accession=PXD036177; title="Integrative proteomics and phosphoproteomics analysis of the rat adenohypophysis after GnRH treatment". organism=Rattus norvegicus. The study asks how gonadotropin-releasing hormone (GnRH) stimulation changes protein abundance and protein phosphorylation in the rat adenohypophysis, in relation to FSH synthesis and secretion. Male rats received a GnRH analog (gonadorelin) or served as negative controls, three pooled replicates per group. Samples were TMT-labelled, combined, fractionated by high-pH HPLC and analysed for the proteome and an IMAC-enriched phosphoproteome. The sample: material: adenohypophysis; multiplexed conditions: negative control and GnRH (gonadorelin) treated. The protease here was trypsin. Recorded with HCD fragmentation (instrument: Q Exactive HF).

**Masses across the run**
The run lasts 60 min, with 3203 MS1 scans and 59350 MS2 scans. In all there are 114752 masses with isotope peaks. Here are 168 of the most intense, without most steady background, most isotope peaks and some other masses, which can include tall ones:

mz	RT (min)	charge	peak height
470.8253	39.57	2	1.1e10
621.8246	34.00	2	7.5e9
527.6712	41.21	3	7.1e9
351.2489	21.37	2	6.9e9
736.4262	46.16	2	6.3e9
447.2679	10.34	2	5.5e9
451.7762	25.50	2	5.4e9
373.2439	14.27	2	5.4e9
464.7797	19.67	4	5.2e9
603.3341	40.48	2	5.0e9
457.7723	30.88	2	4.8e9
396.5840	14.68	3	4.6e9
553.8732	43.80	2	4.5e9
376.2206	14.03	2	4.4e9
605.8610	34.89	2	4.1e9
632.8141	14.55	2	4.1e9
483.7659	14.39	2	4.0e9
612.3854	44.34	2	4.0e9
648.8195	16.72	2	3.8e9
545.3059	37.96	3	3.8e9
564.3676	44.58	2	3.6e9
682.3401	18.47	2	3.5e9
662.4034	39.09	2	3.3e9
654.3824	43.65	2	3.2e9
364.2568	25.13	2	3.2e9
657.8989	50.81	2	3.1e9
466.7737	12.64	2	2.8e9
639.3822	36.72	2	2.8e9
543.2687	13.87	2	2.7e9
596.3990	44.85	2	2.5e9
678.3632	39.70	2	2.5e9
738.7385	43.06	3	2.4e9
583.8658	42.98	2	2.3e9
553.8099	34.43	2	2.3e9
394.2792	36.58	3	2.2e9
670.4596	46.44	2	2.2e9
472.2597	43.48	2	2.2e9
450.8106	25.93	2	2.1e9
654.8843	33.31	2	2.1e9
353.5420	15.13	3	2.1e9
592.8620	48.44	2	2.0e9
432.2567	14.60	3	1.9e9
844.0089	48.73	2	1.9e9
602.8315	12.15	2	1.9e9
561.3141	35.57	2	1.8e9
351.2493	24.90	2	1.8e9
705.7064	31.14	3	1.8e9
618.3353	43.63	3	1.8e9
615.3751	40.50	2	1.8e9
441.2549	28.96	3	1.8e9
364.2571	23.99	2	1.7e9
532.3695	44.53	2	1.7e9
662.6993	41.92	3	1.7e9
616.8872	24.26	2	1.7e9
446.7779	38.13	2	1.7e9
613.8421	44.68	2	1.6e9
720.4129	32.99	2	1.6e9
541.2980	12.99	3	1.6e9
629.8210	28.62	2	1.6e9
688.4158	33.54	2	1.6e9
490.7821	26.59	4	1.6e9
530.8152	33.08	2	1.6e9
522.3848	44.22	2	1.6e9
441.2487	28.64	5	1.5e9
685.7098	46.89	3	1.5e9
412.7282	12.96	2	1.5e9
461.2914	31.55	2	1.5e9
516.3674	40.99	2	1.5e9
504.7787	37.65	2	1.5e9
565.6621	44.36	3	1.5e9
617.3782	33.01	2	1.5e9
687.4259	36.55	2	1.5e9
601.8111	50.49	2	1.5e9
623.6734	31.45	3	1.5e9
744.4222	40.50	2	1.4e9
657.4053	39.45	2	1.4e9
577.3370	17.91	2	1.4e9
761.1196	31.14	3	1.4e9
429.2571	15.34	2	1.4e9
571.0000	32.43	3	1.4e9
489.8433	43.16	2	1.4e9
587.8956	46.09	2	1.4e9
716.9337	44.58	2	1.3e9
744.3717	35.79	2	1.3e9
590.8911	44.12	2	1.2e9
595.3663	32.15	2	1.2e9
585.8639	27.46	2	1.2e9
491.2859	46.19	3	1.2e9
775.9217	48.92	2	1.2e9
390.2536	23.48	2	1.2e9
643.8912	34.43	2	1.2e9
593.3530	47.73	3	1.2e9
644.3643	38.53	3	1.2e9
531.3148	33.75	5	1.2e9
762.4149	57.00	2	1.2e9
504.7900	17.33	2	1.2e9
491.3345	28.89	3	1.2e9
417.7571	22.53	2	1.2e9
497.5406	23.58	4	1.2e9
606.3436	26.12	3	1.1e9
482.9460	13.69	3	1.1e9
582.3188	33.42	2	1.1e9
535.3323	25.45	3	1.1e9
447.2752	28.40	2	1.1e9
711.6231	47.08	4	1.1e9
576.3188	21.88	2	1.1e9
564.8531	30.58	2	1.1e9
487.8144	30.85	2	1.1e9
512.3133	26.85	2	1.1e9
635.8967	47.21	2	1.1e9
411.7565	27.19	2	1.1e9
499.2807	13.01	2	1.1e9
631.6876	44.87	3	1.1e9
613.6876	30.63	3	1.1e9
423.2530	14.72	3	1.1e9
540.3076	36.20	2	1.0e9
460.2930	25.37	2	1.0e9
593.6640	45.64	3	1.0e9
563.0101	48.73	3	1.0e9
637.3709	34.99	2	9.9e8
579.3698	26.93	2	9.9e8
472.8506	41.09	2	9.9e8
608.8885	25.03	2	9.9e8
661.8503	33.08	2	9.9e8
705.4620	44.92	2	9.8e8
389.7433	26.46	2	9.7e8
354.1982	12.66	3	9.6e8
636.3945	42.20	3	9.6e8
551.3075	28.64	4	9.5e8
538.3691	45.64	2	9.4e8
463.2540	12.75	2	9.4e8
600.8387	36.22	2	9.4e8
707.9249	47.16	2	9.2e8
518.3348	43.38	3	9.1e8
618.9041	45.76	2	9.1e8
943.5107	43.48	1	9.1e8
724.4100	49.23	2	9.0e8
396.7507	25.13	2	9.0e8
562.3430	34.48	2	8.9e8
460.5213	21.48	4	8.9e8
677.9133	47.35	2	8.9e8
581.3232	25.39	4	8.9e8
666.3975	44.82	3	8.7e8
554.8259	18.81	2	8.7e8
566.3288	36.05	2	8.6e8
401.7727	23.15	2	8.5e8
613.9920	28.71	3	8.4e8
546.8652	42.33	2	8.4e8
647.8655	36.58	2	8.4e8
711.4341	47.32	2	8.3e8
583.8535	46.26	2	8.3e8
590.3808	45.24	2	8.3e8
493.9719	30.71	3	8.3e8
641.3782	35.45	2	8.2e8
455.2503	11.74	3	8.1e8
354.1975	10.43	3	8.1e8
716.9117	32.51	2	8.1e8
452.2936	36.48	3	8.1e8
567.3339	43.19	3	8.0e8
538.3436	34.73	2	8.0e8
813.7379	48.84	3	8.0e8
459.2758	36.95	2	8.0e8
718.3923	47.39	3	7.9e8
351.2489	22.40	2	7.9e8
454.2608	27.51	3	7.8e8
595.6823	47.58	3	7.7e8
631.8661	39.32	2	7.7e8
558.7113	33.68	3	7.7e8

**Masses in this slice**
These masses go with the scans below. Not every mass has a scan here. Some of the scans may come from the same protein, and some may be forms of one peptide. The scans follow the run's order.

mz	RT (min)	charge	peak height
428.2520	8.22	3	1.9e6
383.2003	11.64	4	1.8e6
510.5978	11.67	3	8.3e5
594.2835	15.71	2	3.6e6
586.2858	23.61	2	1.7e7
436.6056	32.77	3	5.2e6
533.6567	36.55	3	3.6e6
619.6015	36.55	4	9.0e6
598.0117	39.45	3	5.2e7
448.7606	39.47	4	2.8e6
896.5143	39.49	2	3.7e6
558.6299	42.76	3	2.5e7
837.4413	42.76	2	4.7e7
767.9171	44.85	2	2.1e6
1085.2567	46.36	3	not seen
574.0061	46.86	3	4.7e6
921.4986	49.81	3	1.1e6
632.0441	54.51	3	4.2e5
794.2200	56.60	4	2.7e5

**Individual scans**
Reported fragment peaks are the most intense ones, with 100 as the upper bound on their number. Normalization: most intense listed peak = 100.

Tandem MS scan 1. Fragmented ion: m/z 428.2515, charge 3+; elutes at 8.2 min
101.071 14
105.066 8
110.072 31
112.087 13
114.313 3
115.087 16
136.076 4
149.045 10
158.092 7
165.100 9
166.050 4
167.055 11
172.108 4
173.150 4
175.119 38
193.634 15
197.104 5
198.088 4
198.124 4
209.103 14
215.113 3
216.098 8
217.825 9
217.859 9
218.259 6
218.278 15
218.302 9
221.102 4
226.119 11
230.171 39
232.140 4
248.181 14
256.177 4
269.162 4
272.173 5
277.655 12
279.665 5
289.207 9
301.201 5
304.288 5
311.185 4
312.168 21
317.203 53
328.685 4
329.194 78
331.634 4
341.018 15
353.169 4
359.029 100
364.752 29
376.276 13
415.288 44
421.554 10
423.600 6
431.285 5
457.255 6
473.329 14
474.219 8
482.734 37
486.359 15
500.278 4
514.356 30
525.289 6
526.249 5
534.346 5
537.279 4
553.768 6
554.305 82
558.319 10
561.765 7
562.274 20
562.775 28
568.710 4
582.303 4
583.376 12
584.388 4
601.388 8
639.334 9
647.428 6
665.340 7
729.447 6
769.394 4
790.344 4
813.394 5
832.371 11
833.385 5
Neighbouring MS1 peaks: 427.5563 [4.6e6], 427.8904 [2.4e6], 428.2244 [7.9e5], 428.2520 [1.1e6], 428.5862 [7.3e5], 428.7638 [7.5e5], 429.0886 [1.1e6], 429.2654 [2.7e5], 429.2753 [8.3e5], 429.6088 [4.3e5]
What each peak is: 175.119 -> y(1)+ +R, 232.140 -> y(2)+ +G, 329.194 -> y(3)+ +P, 165.100 -> y(3)++, 457.255 -> y(4)+ +Q, 554.305 -> y(5)+ +P, 277.655 -> y(5)++, 769.394 -> y(7)+ +SQ, 415.288 -> b(2)+ +K[TMT6plex]G, 514.356 -> b(3)+ +V, 601.388 -> b(4)+ +S, 301.201 -> b(4)++, 729.447 -> b(5)+ +Q, 158.092 -> y(1)-NH3+, 215.113 -> y(2)-NH3+, 311.185 -> y(3)-H2O+, 312.168 -> y(3)-NH3+, 537.279 -> y(5)-NH3+, 665.340 -> y(6)-NH3+, 583.376 -> b(4)-H2O+, 486.359 -> a(3)+, 101.071 -> Q immonium, 112.087 -> R-NH3 immonium, 230.171 -> tag ion
Putative peptide: K[TMT6plex]GVSQPQPGR (very likely)
Protein: Transgelin-2 (Tagln2, Q5XFX0)

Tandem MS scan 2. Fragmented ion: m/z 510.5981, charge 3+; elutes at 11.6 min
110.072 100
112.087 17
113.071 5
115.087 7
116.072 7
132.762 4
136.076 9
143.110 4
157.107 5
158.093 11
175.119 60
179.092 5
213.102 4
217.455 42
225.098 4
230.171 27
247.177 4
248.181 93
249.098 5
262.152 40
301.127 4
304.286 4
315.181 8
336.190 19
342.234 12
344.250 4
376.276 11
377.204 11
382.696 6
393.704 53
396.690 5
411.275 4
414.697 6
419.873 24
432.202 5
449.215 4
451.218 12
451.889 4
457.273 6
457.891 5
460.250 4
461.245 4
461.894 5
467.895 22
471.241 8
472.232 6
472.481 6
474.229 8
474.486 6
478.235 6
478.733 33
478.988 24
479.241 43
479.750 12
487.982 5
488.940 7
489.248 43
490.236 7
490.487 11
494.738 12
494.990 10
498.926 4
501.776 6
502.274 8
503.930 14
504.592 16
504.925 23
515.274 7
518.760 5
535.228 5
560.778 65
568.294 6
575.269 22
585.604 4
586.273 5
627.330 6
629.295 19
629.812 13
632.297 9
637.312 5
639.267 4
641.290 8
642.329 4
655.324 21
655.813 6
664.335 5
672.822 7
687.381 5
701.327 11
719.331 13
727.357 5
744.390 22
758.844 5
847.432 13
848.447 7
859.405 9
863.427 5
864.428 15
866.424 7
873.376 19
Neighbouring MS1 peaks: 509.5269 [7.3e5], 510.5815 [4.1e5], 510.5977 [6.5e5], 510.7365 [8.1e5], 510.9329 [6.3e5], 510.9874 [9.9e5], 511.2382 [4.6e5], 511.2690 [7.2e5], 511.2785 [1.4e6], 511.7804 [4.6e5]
What each peak is: 175.119 -> y(1)+ +R, 515.274 -> y(4)+ +GPW, 336.190 -> y(5)++ +R, 393.704 -> y(6)++ +D, 451.218 -> y(7)++ +D, 315.181 -> b(4)++, 744.390 -> b(5)+ +D, 859.405 -> b(6)+ +D, 157.107 -> y(1)-H2O+, 158.093 -> y(1)-NH3+, 727.357 -> b(5)-NH3+, 504.592 -> prec-H2O+++, 504.925 -> prec-NH3+++, 112.087 -> R-NH3 immonium, 230.171 -> tag ion
Putative peptide: [TMT6plex]-RGADDDRGPWR (very likely)
Protein: Eukaryotic translation initiation factor 3 subunit A (Eif3a, Q1JU68)

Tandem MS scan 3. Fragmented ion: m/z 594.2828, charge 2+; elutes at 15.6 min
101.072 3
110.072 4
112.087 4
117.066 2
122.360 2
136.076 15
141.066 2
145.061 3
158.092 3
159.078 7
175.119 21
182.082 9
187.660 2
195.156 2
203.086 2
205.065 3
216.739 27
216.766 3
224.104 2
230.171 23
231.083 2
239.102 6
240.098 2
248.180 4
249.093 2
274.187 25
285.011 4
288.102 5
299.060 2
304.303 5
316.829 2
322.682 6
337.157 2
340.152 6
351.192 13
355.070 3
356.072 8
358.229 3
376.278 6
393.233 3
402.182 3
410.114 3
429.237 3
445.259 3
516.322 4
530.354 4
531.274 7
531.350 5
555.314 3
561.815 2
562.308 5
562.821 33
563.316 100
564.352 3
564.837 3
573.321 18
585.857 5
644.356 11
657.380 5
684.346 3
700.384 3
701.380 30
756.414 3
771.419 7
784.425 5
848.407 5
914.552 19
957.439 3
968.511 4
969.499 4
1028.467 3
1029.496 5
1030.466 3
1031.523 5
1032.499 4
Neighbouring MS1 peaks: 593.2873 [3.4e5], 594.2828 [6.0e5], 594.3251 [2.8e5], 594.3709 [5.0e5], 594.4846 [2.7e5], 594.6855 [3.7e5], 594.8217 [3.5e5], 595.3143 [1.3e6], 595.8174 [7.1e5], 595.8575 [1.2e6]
What each peak is: 182.082 -> y(1)+ +Y, 239.102 -> y(2)+ +G, 340.152 -> y(3)+ +T, 358.229 -> b(2)+ +[TMT6plex]-GA, 445.259 -> b(3)+ +S, 573.321 -> b(4)+ +Q, 644.356 -> b(5)+ +A, 701.380 -> b(6)+ +G, 848.407 -> b(7)+ +M[Oxidation], 555.314 -> b(4)-H2O+, 684.346 -> b(6)-NH3+, 101.072 -> Q immonium, 136.076 -> Y immonium, 230.171 -> tag ion
Putative peptide: [TMT6plex]-GASQAGM[Oxidation]TGY (near certain)
Protein: Transgelin-2 (Tagln2, Q5XFX0) (or a close relative)

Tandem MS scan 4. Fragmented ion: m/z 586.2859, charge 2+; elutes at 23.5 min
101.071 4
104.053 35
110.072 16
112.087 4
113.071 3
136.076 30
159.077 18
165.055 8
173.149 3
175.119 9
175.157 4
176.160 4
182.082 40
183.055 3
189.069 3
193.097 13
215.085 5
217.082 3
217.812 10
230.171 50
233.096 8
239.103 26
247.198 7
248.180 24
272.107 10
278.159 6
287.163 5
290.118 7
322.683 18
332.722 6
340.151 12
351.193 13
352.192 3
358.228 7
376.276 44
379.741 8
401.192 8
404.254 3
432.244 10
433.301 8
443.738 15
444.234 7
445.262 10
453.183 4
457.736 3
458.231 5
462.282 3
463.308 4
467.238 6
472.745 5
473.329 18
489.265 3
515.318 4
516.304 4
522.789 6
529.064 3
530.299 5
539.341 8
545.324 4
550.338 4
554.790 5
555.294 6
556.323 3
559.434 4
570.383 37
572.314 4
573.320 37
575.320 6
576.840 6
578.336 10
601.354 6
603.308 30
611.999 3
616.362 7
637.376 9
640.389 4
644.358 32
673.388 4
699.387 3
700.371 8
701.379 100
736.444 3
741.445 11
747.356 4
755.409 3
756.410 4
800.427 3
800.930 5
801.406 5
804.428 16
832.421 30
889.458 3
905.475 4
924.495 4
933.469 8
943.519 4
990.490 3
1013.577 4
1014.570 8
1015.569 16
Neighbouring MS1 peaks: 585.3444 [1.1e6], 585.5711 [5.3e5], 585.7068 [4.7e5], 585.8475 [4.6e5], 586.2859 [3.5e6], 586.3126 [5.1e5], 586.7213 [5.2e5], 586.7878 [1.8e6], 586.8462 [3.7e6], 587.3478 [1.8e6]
Against scan 3, the neutral mass is about 15.99 Da lighter. Recurring here: scan 3's b(2)+, b(3)+, b(4)+, b(5)+, b(6)+, y(1)+, y(2)+ and y(3)+. Shifted by that mass: scan 3's b(7)+ to 832.421.
What each peak is: 182.082 -> y(1)+ +Y, 239.103 -> y(2)+ +G, 340.151 -> y(3)+ +T, 358.228 -> b(2)+ +[TMT6plex]-GA, 445.262 -> b(3)+ +S, 573.320 -> b(4)+ +Q, 644.358 -> b(5)+ +A, 701.379 -> b(6)+ +G, 832.421 -> b(7)+ +M, 933.469 -> b(8)+ +T, 990.490 -> b(9)+ +G, 453.183 -> y(4)-H2O+, 545.324 -> a(4)+, 616.362 -> a(5)+, 673.388 -> a(6)+, 804.428 -> a(7)+, 905.475 -> a(8)+, 272.107 -> int(GMT-H2O), 290.118 -> int(GMT), 101.071 -> Q immonium, 104.053 -> M immonium, 136.076 -> Y immonium, 230.171 -> tag ion
Putative peptide: [TMT6plex]-GASQAGMTGY (near certain)
Protein: Transgelin-2 (Tagln2, Q5XFX0) (or a close relative)

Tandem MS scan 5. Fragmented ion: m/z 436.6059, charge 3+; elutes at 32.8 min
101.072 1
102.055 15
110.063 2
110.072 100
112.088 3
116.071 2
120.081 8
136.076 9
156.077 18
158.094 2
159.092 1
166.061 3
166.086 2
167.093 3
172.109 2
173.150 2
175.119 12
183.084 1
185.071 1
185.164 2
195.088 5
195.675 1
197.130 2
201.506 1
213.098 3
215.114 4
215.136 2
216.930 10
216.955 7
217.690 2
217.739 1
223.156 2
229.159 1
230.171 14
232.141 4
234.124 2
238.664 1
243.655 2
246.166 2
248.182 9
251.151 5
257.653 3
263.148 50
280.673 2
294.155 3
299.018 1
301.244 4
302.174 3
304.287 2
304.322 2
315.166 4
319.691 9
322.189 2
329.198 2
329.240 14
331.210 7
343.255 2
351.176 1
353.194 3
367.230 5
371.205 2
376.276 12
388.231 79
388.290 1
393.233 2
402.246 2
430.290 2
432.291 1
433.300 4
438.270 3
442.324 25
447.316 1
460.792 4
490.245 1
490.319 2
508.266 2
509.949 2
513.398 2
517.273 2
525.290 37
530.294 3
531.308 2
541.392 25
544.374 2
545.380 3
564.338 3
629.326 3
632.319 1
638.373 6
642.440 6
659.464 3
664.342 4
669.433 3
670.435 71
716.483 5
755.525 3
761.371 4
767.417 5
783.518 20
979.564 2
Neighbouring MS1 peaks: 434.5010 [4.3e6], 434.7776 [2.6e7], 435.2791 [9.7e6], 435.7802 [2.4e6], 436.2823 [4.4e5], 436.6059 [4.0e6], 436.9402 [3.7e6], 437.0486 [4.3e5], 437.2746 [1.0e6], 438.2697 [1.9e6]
What each peak is: 175.119 -> y(1)+ +R, 232.141 -> y(2)+ +G, 331.210 -> y(3)+ +V, 388.231 -> y(4)+ +G, 525.290 -> y(5)+ +H, 263.148 -> y(5)++, 638.373 -> y(6)+ +I, 319.691 -> y(6)++, 767.417 -> y(7)+ +E, 979.564 -> y(9)+ +IV, 329.240 -> b(1)+ +[TMT6plex]-V, 442.324 -> b(2)+ +I, 541.392 -> b(3)+ +V, 670.435 -> b(4)+ +E, 783.518 -> b(5)+ +I, 460.792 -> b(6)++ +H, 158.094 -> y(1)-NH3+, 215.114 -> y(2)-NH3+, 371.205 -> y(4)-NH3+, 508.266 -> y(5)-NH3+, 301.244 -> a(1)+, 513.398 -> a(3)+, 642.440 -> a(4)+, 755.525 -> a(5)+, 167.093 -> int(HG-CO), 195.088 -> int(HG), 223.156 -> int(IH-CO), 251.151 -> int(IH), 294.155 -> int(HGV), 351.176 -> int(HGVG), 102.055 -> E immonium, 110.072 -> H immonium, 112.088 -> R-NH3 immonium, 230.171 -> tag ion
Putative peptide: [TMT6plex]-VIVEIHGVGR (near certain)
Protein: 1-phosphatidylinositol 4,5-bisphosphate phosphodiesterase delta-1 (Plcd1, P10688)

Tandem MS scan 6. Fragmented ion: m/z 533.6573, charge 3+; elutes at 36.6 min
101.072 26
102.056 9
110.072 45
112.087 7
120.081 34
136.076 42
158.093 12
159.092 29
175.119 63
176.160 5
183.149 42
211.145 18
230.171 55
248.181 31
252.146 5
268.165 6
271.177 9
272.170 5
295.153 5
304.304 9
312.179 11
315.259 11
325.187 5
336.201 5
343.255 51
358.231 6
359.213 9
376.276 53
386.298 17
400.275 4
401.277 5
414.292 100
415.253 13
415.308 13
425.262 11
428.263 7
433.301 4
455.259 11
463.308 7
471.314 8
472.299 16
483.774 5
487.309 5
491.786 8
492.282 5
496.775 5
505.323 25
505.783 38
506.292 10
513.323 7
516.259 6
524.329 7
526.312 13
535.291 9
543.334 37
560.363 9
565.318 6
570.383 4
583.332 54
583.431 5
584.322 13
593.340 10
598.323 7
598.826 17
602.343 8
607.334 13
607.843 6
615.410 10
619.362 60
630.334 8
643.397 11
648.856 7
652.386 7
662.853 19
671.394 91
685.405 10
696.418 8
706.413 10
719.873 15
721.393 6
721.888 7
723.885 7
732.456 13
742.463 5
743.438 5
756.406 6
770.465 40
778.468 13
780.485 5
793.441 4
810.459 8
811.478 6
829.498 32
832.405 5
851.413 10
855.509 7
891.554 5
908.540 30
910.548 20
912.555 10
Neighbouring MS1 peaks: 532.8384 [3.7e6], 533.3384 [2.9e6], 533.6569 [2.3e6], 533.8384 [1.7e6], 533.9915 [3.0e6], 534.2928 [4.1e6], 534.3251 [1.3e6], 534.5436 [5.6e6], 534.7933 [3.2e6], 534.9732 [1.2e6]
What each peak is: 376.276 -> y(1)+ +K[TMT6plex], 505.323 -> y(2)+ +E, 619.362 -> y(3)+ +N, 732.456 -> y(4)+ +I, 829.498 -> y(5)+ +P, 415.253 -> y(5)++, 359.213 -> b(1)+ +[TMT6plex]-E, 472.299 -> b(2)+ +L, 543.334 -> b(3)+ +A, 671.394 -> b(4)+ +Q, 770.465 -> b(5)+ +V, 487.309 -> y(2)-H2O+, 602.343 -> y(3)-NH3+, 811.478 -> y(5)-H2O+, 910.548 -> y(6)-H2O+, 643.397 -> a(4)+, 742.463 -> a(5)+, 325.187 -> int(QVP), 101.072 -> Q immonium, 102.056 -> E immonium, 230.171 -> tag ion
Putative peptide: [TMT6plex]-ELAQVPINEK[TMT6plex] (near certain)
Protein: Phosphodiesterase (Pde8a, Q76KC6)

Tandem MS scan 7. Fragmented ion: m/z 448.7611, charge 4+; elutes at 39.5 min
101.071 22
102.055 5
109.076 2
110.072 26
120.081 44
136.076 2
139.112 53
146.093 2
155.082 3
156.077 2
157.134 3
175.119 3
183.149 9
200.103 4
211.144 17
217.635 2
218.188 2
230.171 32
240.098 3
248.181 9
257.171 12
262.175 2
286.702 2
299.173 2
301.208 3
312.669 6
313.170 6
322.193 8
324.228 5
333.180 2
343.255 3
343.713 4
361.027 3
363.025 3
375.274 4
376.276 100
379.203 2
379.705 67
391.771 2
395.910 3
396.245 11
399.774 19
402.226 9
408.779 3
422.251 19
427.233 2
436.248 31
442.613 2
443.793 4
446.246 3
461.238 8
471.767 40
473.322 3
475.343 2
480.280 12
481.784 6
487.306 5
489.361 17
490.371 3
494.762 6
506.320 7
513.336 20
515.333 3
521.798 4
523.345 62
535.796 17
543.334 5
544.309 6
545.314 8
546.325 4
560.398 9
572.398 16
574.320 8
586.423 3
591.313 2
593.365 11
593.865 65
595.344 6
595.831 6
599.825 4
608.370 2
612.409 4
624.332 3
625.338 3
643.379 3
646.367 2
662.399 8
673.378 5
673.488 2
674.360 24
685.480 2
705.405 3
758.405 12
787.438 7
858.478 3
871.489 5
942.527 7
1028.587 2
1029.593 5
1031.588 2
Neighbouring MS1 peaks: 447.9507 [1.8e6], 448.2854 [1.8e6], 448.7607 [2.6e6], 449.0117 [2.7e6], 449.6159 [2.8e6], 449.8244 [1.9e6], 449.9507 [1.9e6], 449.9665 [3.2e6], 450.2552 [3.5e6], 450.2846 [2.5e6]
What each peak is: 376.276 -> y(1)+ +K[TMT6plex], 523.345 -> y(2)+ +F, 262.175 -> y(2)++, 343.255 -> b(1)+ +[TMT6plex]-L, 506.320 -> b(2)+ +Y, 643.379 -> b(3)+ +H, 322.193 -> b(3)++, 758.405 -> b(4)+ +D, 379.705 -> b(4)++, 871.489 -> b(5)+ +I, 436.248 -> b(5)++, 942.527 -> b(6)+ +A, 471.767 -> b(6)++, 535.796 -> b(7)++ +Q, 599.825 -> b(8)++ +Q, 591.313 -> b(8)-NH3++, 200.103 -> int(AQ), 101.071 -> Q immonium, 110.072 -> H immonium, 120.081 -> F immonium, 136.076 -> Y immonium, 230.171 -> tag ion
Putative peptide: [TMT6plex]-LYHDIAQQAFK[TMT6plex] (near certain)
Protein: Eukaryotic translation initiation factor 3 subunit A (Eif3a, Q1JU68)

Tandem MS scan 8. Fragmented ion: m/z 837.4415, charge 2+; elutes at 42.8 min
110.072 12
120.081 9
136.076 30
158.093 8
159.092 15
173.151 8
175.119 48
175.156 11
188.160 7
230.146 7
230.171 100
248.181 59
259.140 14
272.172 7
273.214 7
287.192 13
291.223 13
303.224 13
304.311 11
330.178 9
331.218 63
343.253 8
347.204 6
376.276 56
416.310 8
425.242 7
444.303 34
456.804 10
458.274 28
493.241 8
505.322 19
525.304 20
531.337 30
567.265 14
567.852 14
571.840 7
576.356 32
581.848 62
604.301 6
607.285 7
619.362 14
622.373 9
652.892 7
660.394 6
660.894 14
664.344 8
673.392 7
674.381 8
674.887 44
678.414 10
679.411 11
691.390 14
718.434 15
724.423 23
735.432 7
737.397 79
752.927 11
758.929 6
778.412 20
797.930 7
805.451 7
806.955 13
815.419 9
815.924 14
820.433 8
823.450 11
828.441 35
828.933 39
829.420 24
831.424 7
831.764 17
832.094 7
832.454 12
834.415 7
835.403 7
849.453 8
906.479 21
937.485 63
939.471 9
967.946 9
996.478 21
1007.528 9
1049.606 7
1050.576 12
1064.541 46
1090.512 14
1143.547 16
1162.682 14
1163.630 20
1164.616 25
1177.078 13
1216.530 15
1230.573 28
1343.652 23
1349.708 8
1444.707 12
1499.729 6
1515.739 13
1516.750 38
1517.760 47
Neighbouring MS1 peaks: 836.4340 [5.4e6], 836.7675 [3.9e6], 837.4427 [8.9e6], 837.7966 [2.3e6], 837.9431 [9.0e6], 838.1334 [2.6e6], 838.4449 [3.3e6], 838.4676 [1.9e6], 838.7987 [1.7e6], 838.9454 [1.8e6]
What each peak is: 175.119 -> y(1)+ +R, 347.204 -> y(3)+ +AT, 737.397 -> y(6)+ +LNY, 939.471 -> y(8)+ +SD, 996.478 -> y(9)+ +G, 1143.547 -> y(10)+ +F, 1230.573 -> y(11)+ +S, 1343.652 -> y(12)+ +L, 331.218 -> b(1)+ +[TMT6plex]-T, 444.303 -> b(2)+ +L, 531.337 -> b(3)+ +S, 678.414 -> b(4)+ +F, 735.432 -> b(5)+ +G, 937.485 -> b(7)+ +SD, 1050.576 -> b(8)+ +L, 1164.616 -> b(9)+ +N, 158.093 -> y(1)-NH3+, 259.140 -> y(2)-NH3+, 330.178 -> y(3)-NH3+, 493.241 -> y(4)-NH3+, 607.285 -> y(5)-NH3+, 834.415 -> y(7)-H2O+, 835.403 -> y(7)-NH3+, 660.394 -> b(4)-H2O+, 303.224 -> a(1)+, 416.310 -> a(2)+, 828.441 -> prec-H2O++, 828.933 -> prec-NH3++, 120.081 -> F immonium, 136.076 -> Y immonium, 230.171 -> tag ion
Putative peptide: [TMT6plex]-TLSFGSDLNYATR (near certain)
Protein: Eukaryotic translation initiation factor 3 subunit A (Eif3a, Q1JU68)

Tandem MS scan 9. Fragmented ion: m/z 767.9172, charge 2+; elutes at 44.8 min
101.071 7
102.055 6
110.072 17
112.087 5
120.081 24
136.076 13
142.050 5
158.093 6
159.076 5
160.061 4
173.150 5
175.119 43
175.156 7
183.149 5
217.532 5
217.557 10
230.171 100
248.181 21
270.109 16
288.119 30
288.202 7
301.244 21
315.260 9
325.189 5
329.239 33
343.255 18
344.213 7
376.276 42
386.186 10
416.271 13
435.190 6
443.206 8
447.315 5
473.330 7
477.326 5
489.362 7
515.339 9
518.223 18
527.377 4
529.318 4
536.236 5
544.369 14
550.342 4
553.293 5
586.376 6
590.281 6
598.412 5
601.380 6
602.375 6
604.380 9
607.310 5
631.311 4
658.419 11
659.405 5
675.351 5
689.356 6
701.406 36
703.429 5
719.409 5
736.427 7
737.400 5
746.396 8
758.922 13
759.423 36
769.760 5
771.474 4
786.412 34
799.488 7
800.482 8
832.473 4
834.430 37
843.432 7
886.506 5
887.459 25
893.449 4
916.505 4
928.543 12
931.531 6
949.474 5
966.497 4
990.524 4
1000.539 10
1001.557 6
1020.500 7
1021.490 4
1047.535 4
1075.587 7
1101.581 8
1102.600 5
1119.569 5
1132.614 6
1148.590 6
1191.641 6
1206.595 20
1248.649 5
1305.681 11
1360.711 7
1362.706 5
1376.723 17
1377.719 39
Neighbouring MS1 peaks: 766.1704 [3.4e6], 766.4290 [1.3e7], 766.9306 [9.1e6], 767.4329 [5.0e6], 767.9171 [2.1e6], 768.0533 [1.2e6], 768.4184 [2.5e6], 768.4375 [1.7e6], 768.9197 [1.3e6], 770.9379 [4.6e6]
What each peak is: 175.119 -> y(1)+ +R, 607.310 -> y(5)+, 834.430 -> y(7)+ +VQ, 949.474 -> y(8)+ +D, 1020.500 -> y(9)+ +A, 1119.569 -> y(10)+ +V, 1206.595 -> y(11)+ +S, 329.239 -> b(1)+ +[TMT6plex]-V, 416.271 -> b(2)+ +S, 515.339 -> b(3)+ +V, 586.376 -> b(4)+ +A, 701.406 -> b(5)+ +D, 800.482 -> b(6)+ +V, 928.543 -> b(7)+ +Q, 1075.587 -> b(8)+ +F, 1132.614 -> b(9)+ +G, 1360.711 -> b(11)+ +PM, 158.093 -> y(1)-NH3+, 386.186 -> y(3)-NH3+, 443.206 -> y(4)-NH3+, 590.281 -> y(5)-NH3+, 301.244 -> a(1)+, 758.922 -> prec-H2O++, 101.071 -> Q immonium, 112.087 -> R-NH3 immonium, 120.081 -> F immonium, 230.171 -> tag ion
Putative peptide: [TMT6plex]-VSVADVQFGPMR (near certain)
Protein: Phosphodiesterase (Pde8a, Q76KC6)

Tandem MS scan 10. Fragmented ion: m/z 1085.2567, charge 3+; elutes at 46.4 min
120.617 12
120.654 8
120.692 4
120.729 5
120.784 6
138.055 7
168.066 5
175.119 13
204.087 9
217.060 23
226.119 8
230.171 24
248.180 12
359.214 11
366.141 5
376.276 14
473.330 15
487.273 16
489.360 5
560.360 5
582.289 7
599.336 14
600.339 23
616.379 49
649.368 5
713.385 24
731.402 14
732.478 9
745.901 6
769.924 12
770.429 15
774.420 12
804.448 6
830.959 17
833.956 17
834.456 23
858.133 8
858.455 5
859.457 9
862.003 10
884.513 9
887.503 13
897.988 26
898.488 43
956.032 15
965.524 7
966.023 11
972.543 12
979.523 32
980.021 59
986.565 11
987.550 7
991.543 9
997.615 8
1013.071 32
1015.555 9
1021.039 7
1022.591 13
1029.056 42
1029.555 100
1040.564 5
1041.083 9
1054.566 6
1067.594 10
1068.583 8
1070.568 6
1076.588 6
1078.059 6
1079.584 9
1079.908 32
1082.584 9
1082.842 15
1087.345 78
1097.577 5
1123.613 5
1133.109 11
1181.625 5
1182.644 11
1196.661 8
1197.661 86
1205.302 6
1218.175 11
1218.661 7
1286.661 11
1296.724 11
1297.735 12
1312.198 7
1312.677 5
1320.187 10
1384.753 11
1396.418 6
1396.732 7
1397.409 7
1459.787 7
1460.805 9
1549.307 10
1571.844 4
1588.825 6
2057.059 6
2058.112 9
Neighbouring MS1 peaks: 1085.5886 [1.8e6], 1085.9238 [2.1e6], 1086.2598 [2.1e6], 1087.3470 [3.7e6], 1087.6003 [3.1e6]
What each peak is: 175.119 -> y(1)+ +R, 616.379 -> y(5)+, 731.402 -> y(6)+ +N[Deamidated], 859.457 -> y(7)+ +Q, 972.543 -> y(8)+ +L, 1197.661 -> y(10)+ +PQ, 599.336 -> y(10)++, 1459.787 -> y(12)+ +YV, 858.455 -> y(14)++ +QQ, 359.214 -> b(1)+ +[TMT6plex]-E, 487.273 -> b(2)+ +Q, 600.339 -> b(6)++, 1296.724 -> b(7)+ +P, 713.385 -> b(8)++ +E, 769.924 -> b(9)++ +L, 833.956 -> b(10)++ +Q, 897.988 -> b(11)++ +Q, 979.523 -> b(12)++ +Y, 1029.056 -> b(13)++ +V, 1082.584 -> y(9)-H2O+, 1182.644 -> b(6)-NH3+, 1068.583 -> b(14)-H2O++, 1133.109 -> b(15)-NH3++, 1079.584 -> prec-NH3+++, 582.289 -> int(PQLQN[Deamidated]), 230.171 -> tag ion, 770.429 -> b(9)++ isotope, 834.456 -> b(10)++ isotope, 898.488 -> b(11)++ isotope, 980.021 -> b(12)++ isotope, 1029.555 -> b(13)++ isotope, 1297.735 -> b(7)+ isotope
Putative peptide: [TMT6plex]-EQPEK[TMT6plex]EPELQQYVPQLQN[Deamidated]NTILR (near certain)
Protein: Eukaryotic translation initiation factor 3 subunit A (Eif3a, Q1JU68)

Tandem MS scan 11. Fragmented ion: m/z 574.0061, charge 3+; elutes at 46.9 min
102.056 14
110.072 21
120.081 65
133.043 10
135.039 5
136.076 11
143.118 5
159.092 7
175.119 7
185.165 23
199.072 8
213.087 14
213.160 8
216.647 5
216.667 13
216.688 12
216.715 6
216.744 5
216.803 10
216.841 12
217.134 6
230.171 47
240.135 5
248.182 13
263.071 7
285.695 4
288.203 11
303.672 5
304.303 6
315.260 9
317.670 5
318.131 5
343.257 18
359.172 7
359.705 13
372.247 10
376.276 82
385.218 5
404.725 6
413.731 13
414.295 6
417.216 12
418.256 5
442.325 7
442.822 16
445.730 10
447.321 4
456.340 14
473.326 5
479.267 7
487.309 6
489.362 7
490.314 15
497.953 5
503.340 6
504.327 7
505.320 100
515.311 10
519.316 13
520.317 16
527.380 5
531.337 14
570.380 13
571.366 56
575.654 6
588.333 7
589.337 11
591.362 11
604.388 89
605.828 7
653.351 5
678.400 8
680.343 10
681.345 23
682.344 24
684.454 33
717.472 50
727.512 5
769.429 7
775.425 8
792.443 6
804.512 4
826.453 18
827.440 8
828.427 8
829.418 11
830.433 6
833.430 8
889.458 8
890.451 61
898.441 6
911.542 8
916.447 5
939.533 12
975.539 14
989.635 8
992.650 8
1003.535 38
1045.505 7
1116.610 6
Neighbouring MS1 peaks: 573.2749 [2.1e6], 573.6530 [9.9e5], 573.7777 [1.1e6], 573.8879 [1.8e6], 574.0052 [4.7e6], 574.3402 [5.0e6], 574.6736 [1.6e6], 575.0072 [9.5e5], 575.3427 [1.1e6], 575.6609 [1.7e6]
What each peak is: 376.276 -> y(1)+ +K[TMT6plex], 505.320 -> y(2)+ +E, 604.388 -> y(3)+ +V, 717.472 -> y(4)+ +I, 343.257 -> b(1)+ +[TMT6plex]-L, 456.340 -> b(2)+ +L, 571.366 -> b(3)+ +D, 833.430 -> b(5)+ +M[Oxidation]D, 890.451 -> b(6)+ +G, 1003.535 -> b(7)+ +I, 1116.610 -> b(8)+ +I, 487.309 -> y(2)-H2O+, 769.429 -> b(5)-CH4SO+, 826.453 -> b(6)-CH4SO+, 939.533 -> b(7)-CH4SO+, 315.260 -> a(1)+, 975.539 -> a(7)+, 102.056 -> E immonium, 230.171 -> tag ion
Putative peptide: [TMT6plex]-LLDM[Oxidation]DGIIVEK[TMT6plex] (near certain)
Protein: Eukaryotic translation initiation factor 3 subunit A (Eif3a, Q1JU68)

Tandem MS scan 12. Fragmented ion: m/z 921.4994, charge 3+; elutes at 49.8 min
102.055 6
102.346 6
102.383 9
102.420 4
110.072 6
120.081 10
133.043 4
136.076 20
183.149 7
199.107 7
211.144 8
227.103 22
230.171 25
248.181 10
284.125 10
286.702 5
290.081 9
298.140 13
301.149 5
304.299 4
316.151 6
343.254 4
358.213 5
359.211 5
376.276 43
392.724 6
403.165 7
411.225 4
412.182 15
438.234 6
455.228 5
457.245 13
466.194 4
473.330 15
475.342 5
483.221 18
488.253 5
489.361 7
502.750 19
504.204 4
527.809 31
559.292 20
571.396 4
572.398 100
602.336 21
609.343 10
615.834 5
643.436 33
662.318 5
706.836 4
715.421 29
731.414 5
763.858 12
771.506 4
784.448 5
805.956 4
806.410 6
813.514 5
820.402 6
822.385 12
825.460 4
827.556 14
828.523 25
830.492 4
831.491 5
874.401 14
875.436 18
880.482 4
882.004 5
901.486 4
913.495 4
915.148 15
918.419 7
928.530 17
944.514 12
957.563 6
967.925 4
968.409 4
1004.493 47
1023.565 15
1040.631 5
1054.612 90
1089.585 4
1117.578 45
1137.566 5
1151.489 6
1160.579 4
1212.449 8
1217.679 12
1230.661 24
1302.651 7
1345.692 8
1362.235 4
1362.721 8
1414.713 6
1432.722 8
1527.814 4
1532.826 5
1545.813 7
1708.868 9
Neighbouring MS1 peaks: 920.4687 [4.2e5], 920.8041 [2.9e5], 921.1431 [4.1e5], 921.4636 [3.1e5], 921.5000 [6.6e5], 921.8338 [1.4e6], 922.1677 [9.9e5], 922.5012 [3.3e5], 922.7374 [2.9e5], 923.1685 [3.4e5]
What each peak is: 376.276 -> y(1)+ +K[TMT6plex], 475.342 -> y(2)+ +V, 572.398 -> y(3)+ +P, 286.702 -> y(3)++, 643.436 -> y(4)+ +A, 828.523 -> y(6)+ +GQ, 957.563 -> y(7)+ +E, 1054.612 -> y(8)+ +P, 527.809 -> y(8)++, 1217.679 -> y(9)+ +Y, 609.343 -> y(9)++, 1532.826 -> y(12)+ +N[Deamidated]SL, 944.514 -> y(15)++ +ELI, 602.336 -> b(4)+, 715.421 -> b(5)+ +L, 1004.493 -> b(7)+ +C[Carbamidomethyl]E, 1117.578 -> b(8)+ +L, 1230.661 -> b(9)+ +I, 1345.692 -> b(10)+ +N[Deamidated], 1432.722 -> b(11)+ +S, 1545.813 -> b(12)+ +L, 1708.868 -> b(13)+ +Y, 1414.713 -> b(11)-H2O+, 1089.585 -> a(8)+, 199.107 -> int(PE-CO), 227.103 -> int(PE), 284.125 -> int(PEG), 290.081 -> int(C[Carbamidomethyl]E), 298.140 -> int(IN[Deamidated]S-H2O), 316.151 -> int(IN[Deamidated]S), 403.165 -> int(LC[Carbamidomethyl]E), 412.182 -> int(PEGQ), 483.221 -> int(PEGQA), 102.055 -> E immonium, 133.043 -> C(cam) immonium, 136.076 -> Y immonium, 230.171 -> tag ion
Putative peptide: [TMT6plex]-DGTVLC[Carbamidomethyl]ELIN[Deamidated]SLYPEGQAPVK[TMT6plex] (near certain)
Protein: Transgelin-2 (Tagln2, Q5XFX0)

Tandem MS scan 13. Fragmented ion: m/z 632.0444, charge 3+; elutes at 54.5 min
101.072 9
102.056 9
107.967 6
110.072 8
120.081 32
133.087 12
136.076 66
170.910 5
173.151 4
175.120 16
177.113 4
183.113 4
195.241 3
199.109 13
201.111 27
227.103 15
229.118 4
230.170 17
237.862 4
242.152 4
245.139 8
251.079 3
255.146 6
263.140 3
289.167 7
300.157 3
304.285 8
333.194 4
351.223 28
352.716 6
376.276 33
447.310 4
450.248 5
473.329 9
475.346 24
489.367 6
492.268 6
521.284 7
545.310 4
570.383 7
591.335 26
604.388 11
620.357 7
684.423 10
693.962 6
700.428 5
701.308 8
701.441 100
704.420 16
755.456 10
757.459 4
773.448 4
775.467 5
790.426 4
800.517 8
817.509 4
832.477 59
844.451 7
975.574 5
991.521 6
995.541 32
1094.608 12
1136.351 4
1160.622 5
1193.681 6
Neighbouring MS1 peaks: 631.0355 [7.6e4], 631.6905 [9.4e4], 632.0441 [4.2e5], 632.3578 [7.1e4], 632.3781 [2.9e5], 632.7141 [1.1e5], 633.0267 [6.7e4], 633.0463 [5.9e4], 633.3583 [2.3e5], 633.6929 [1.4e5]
What each peak is: 376.276 -> y(1)+ +K[TMT6plex], 475.346 -> y(2)+ +V, 604.388 -> y(3)+ +E, 701.441 -> y(4)+ +P, 351.223 -> y(4)++, 800.517 -> y(5)+ +V, 492.268 -> b(2)+ +[TMT6plex]-FN[Deamidated], 591.335 -> b(3)+ +V, 704.420 -> b(4)+ +L, 832.477 -> b(5)+ +Q, 995.541 -> b(6)+ +Y, 1094.608 -> b(7)+ +V, 1193.681 -> b(8)+ +V, 684.423 -> y(4)-NH3+, 199.109 -> int(PE-CO), 227.103 -> int(PE), 229.118 -> int(EV), 242.152 -> int(LQ), 263.140 -> int(YV), 101.072 -> Q immonium, 102.056 -> E immonium, 120.081 -> F immonium, 136.076 -> Y immonium, 230.170 -> tag ion
Putative peptide: [TMT6plex]-FN[Deamidated]VLQYVVPEVK[TMT6plex] (near certain)
Protein: Eukaryotic translation initiation factor 3 subunit A (Eif3a, Q1JU68)

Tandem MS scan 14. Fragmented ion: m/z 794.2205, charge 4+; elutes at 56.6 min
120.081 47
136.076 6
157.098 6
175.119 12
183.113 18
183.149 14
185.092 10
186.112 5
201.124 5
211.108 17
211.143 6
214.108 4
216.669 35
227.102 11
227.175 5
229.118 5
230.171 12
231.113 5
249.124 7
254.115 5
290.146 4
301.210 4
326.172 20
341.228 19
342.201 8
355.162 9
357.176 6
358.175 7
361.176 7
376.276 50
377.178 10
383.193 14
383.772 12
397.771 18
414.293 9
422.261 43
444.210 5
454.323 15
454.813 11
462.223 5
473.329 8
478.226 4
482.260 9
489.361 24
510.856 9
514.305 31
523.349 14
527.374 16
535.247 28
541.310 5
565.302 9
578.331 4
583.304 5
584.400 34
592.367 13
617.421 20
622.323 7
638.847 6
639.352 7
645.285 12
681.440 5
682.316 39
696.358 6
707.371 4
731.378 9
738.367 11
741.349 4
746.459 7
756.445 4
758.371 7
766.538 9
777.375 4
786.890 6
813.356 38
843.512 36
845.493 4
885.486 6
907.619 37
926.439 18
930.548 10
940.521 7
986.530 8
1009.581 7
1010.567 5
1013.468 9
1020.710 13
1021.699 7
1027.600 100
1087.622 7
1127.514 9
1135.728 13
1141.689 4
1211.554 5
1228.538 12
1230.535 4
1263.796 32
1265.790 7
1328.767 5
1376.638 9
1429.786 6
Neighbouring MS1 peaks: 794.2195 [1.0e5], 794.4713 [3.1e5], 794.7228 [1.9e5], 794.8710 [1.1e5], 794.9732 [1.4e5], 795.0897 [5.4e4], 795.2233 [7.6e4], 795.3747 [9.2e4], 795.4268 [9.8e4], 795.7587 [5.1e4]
What each peak is: 376.276 -> y(1)+ +K[TMT6plex], 489.361 -> y(2)+ +L, 617.421 -> y(3)+ +Q, 746.459 -> y(4)+ +E, 843.512 -> y(5)+ +P, 422.261 -> y(5)++, 930.548 -> y(6)+ +S, 1027.600 -> y(7)+ +P, 514.305 -> y(7)++, 1328.767 -> y(10)+ +TSL, 301.210 -> b(1)+ +[TMT6plex]-A, 414.293 -> b(2)+ +I, 527.374 -> b(3)+ +L, 584.400 -> b(4)+ +G, 681.440 -> b(5)+ +P, 907.619 -> b(7)+ +IL, 1020.710 -> b(8)+ +L, 1135.728 -> b(9)+ +D, 1263.796 -> b(10)+ +Q, 1009.581 -> y(7)-H2O+, 1010.567 -> y(7)-NH3+, 326.172 -> int(PLD), 342.201 -> int(LLD), 355.162 -> int(PEQ), 357.176 -> int(LDQ), 383.193 -> int(PLDG), 482.260 -> int(PLDGV), 230.171 -> tag ion
Putative peptide: [TMT6plex]-AILGPILLDQPLDGVTTSLPSPEQLK[TMT6plex] (near certain)
Protein: 1-phosphatidylinositol 4,5-bisphosphate phosphodiesterase delta-1 (Plcd1, P10688)

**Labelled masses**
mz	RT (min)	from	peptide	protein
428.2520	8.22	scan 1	K[TMT6plex]GVSQPQPGR	Tagln2
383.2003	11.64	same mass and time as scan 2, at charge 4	[TMT6plex]-RGADDDRGPWR	Eif3a
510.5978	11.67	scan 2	[TMT6plex]-RGADDDRGPWR	Eif3a
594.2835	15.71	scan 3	[TMT6plex]-GASQAGM[Oxidation]TGY	Tagln2 (or a close relative)
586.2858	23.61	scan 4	[TMT6plex]-GASQAGMTGY	Tagln2 (or a close relative)
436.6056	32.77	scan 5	[TMT6plex]-VIVEIHGVGR	Plcd1
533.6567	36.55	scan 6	[TMT6plex]-ELAQVPINEK[TMT6plex]	Pde8a
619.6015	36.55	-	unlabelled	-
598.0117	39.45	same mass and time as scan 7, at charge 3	[TMT6plex]-LYHDIAQQAFK[TMT6plex]	Eif3a
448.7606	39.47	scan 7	[TMT6plex]-LYHDIAQQAFK[TMT6plex]	Eif3a
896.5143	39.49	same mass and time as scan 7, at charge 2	[TMT6plex]-LYHDIAQQAFK[TMT6plex]	Eif3a
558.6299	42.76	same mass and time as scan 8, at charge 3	[TMT6plex]-TLSFGSDLNYATR	Eif3a
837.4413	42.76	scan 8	[TMT6plex]-TLSFGSDLNYATR	Eif3a
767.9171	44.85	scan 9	[TMT6plex]-VSVADVQFGPMR	Pde8a
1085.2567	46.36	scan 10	[TMT6plex]-EQPEK[TMT6plex]EPELQQYVPQLQN[Deamidated]NTILR	Eif3a
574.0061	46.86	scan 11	[TMT6plex]-LLDM[Oxidation]DGIIVEK[TMT6plex]	Eif3a
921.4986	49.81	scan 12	[TMT6plex]-DGTVLC[Carbamidomethyl]ELIN[Deamidated]SLYPEGQAPVK[TMT6plex]	Tagln2
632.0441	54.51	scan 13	[TMT6plex]-FN[Deamidated]VLQYVVPEVK[TMT6plex]	Eif3a
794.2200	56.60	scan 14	[TMT6plex]-AILGPILLDQPLDGVTTSLPSPEQLK[TMT6plex]	Plcd1

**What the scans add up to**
- Scans 1, 3, 4 and 12: 3 peptides of Transgelin-2 (Tagln2, Q5XFX0). These scans cover residues 40-49, 58-78 and 183-192 of its 199 residues. 1 of the peptides could also come from a close relative.
- Scans 2, 7, 8, 10, 11 and 13: 6 peptides of Eukaryotic translation initiation factor 3 subunit A (Eif3a, Q1JU68). These scans cover residues 173-183, 341-351, 377-388, 416-438, 490-502 and 1111-1121 of its 1354 residues.
- Scans 5 and 14: 2 peptides of 1-phosphatidylinositol 4,5-bisphosphate phosphodiesterase delta-1 (Plcd1, P10688). These scans cover residues 407-432 and 656-665 of its 756 residues.
- Scans 6 and 9: 2 peptides of Phosphodiesterase (Pde8a, Q76KC6). These scans cover residues 57-68 and 253-262 of its 823 residues.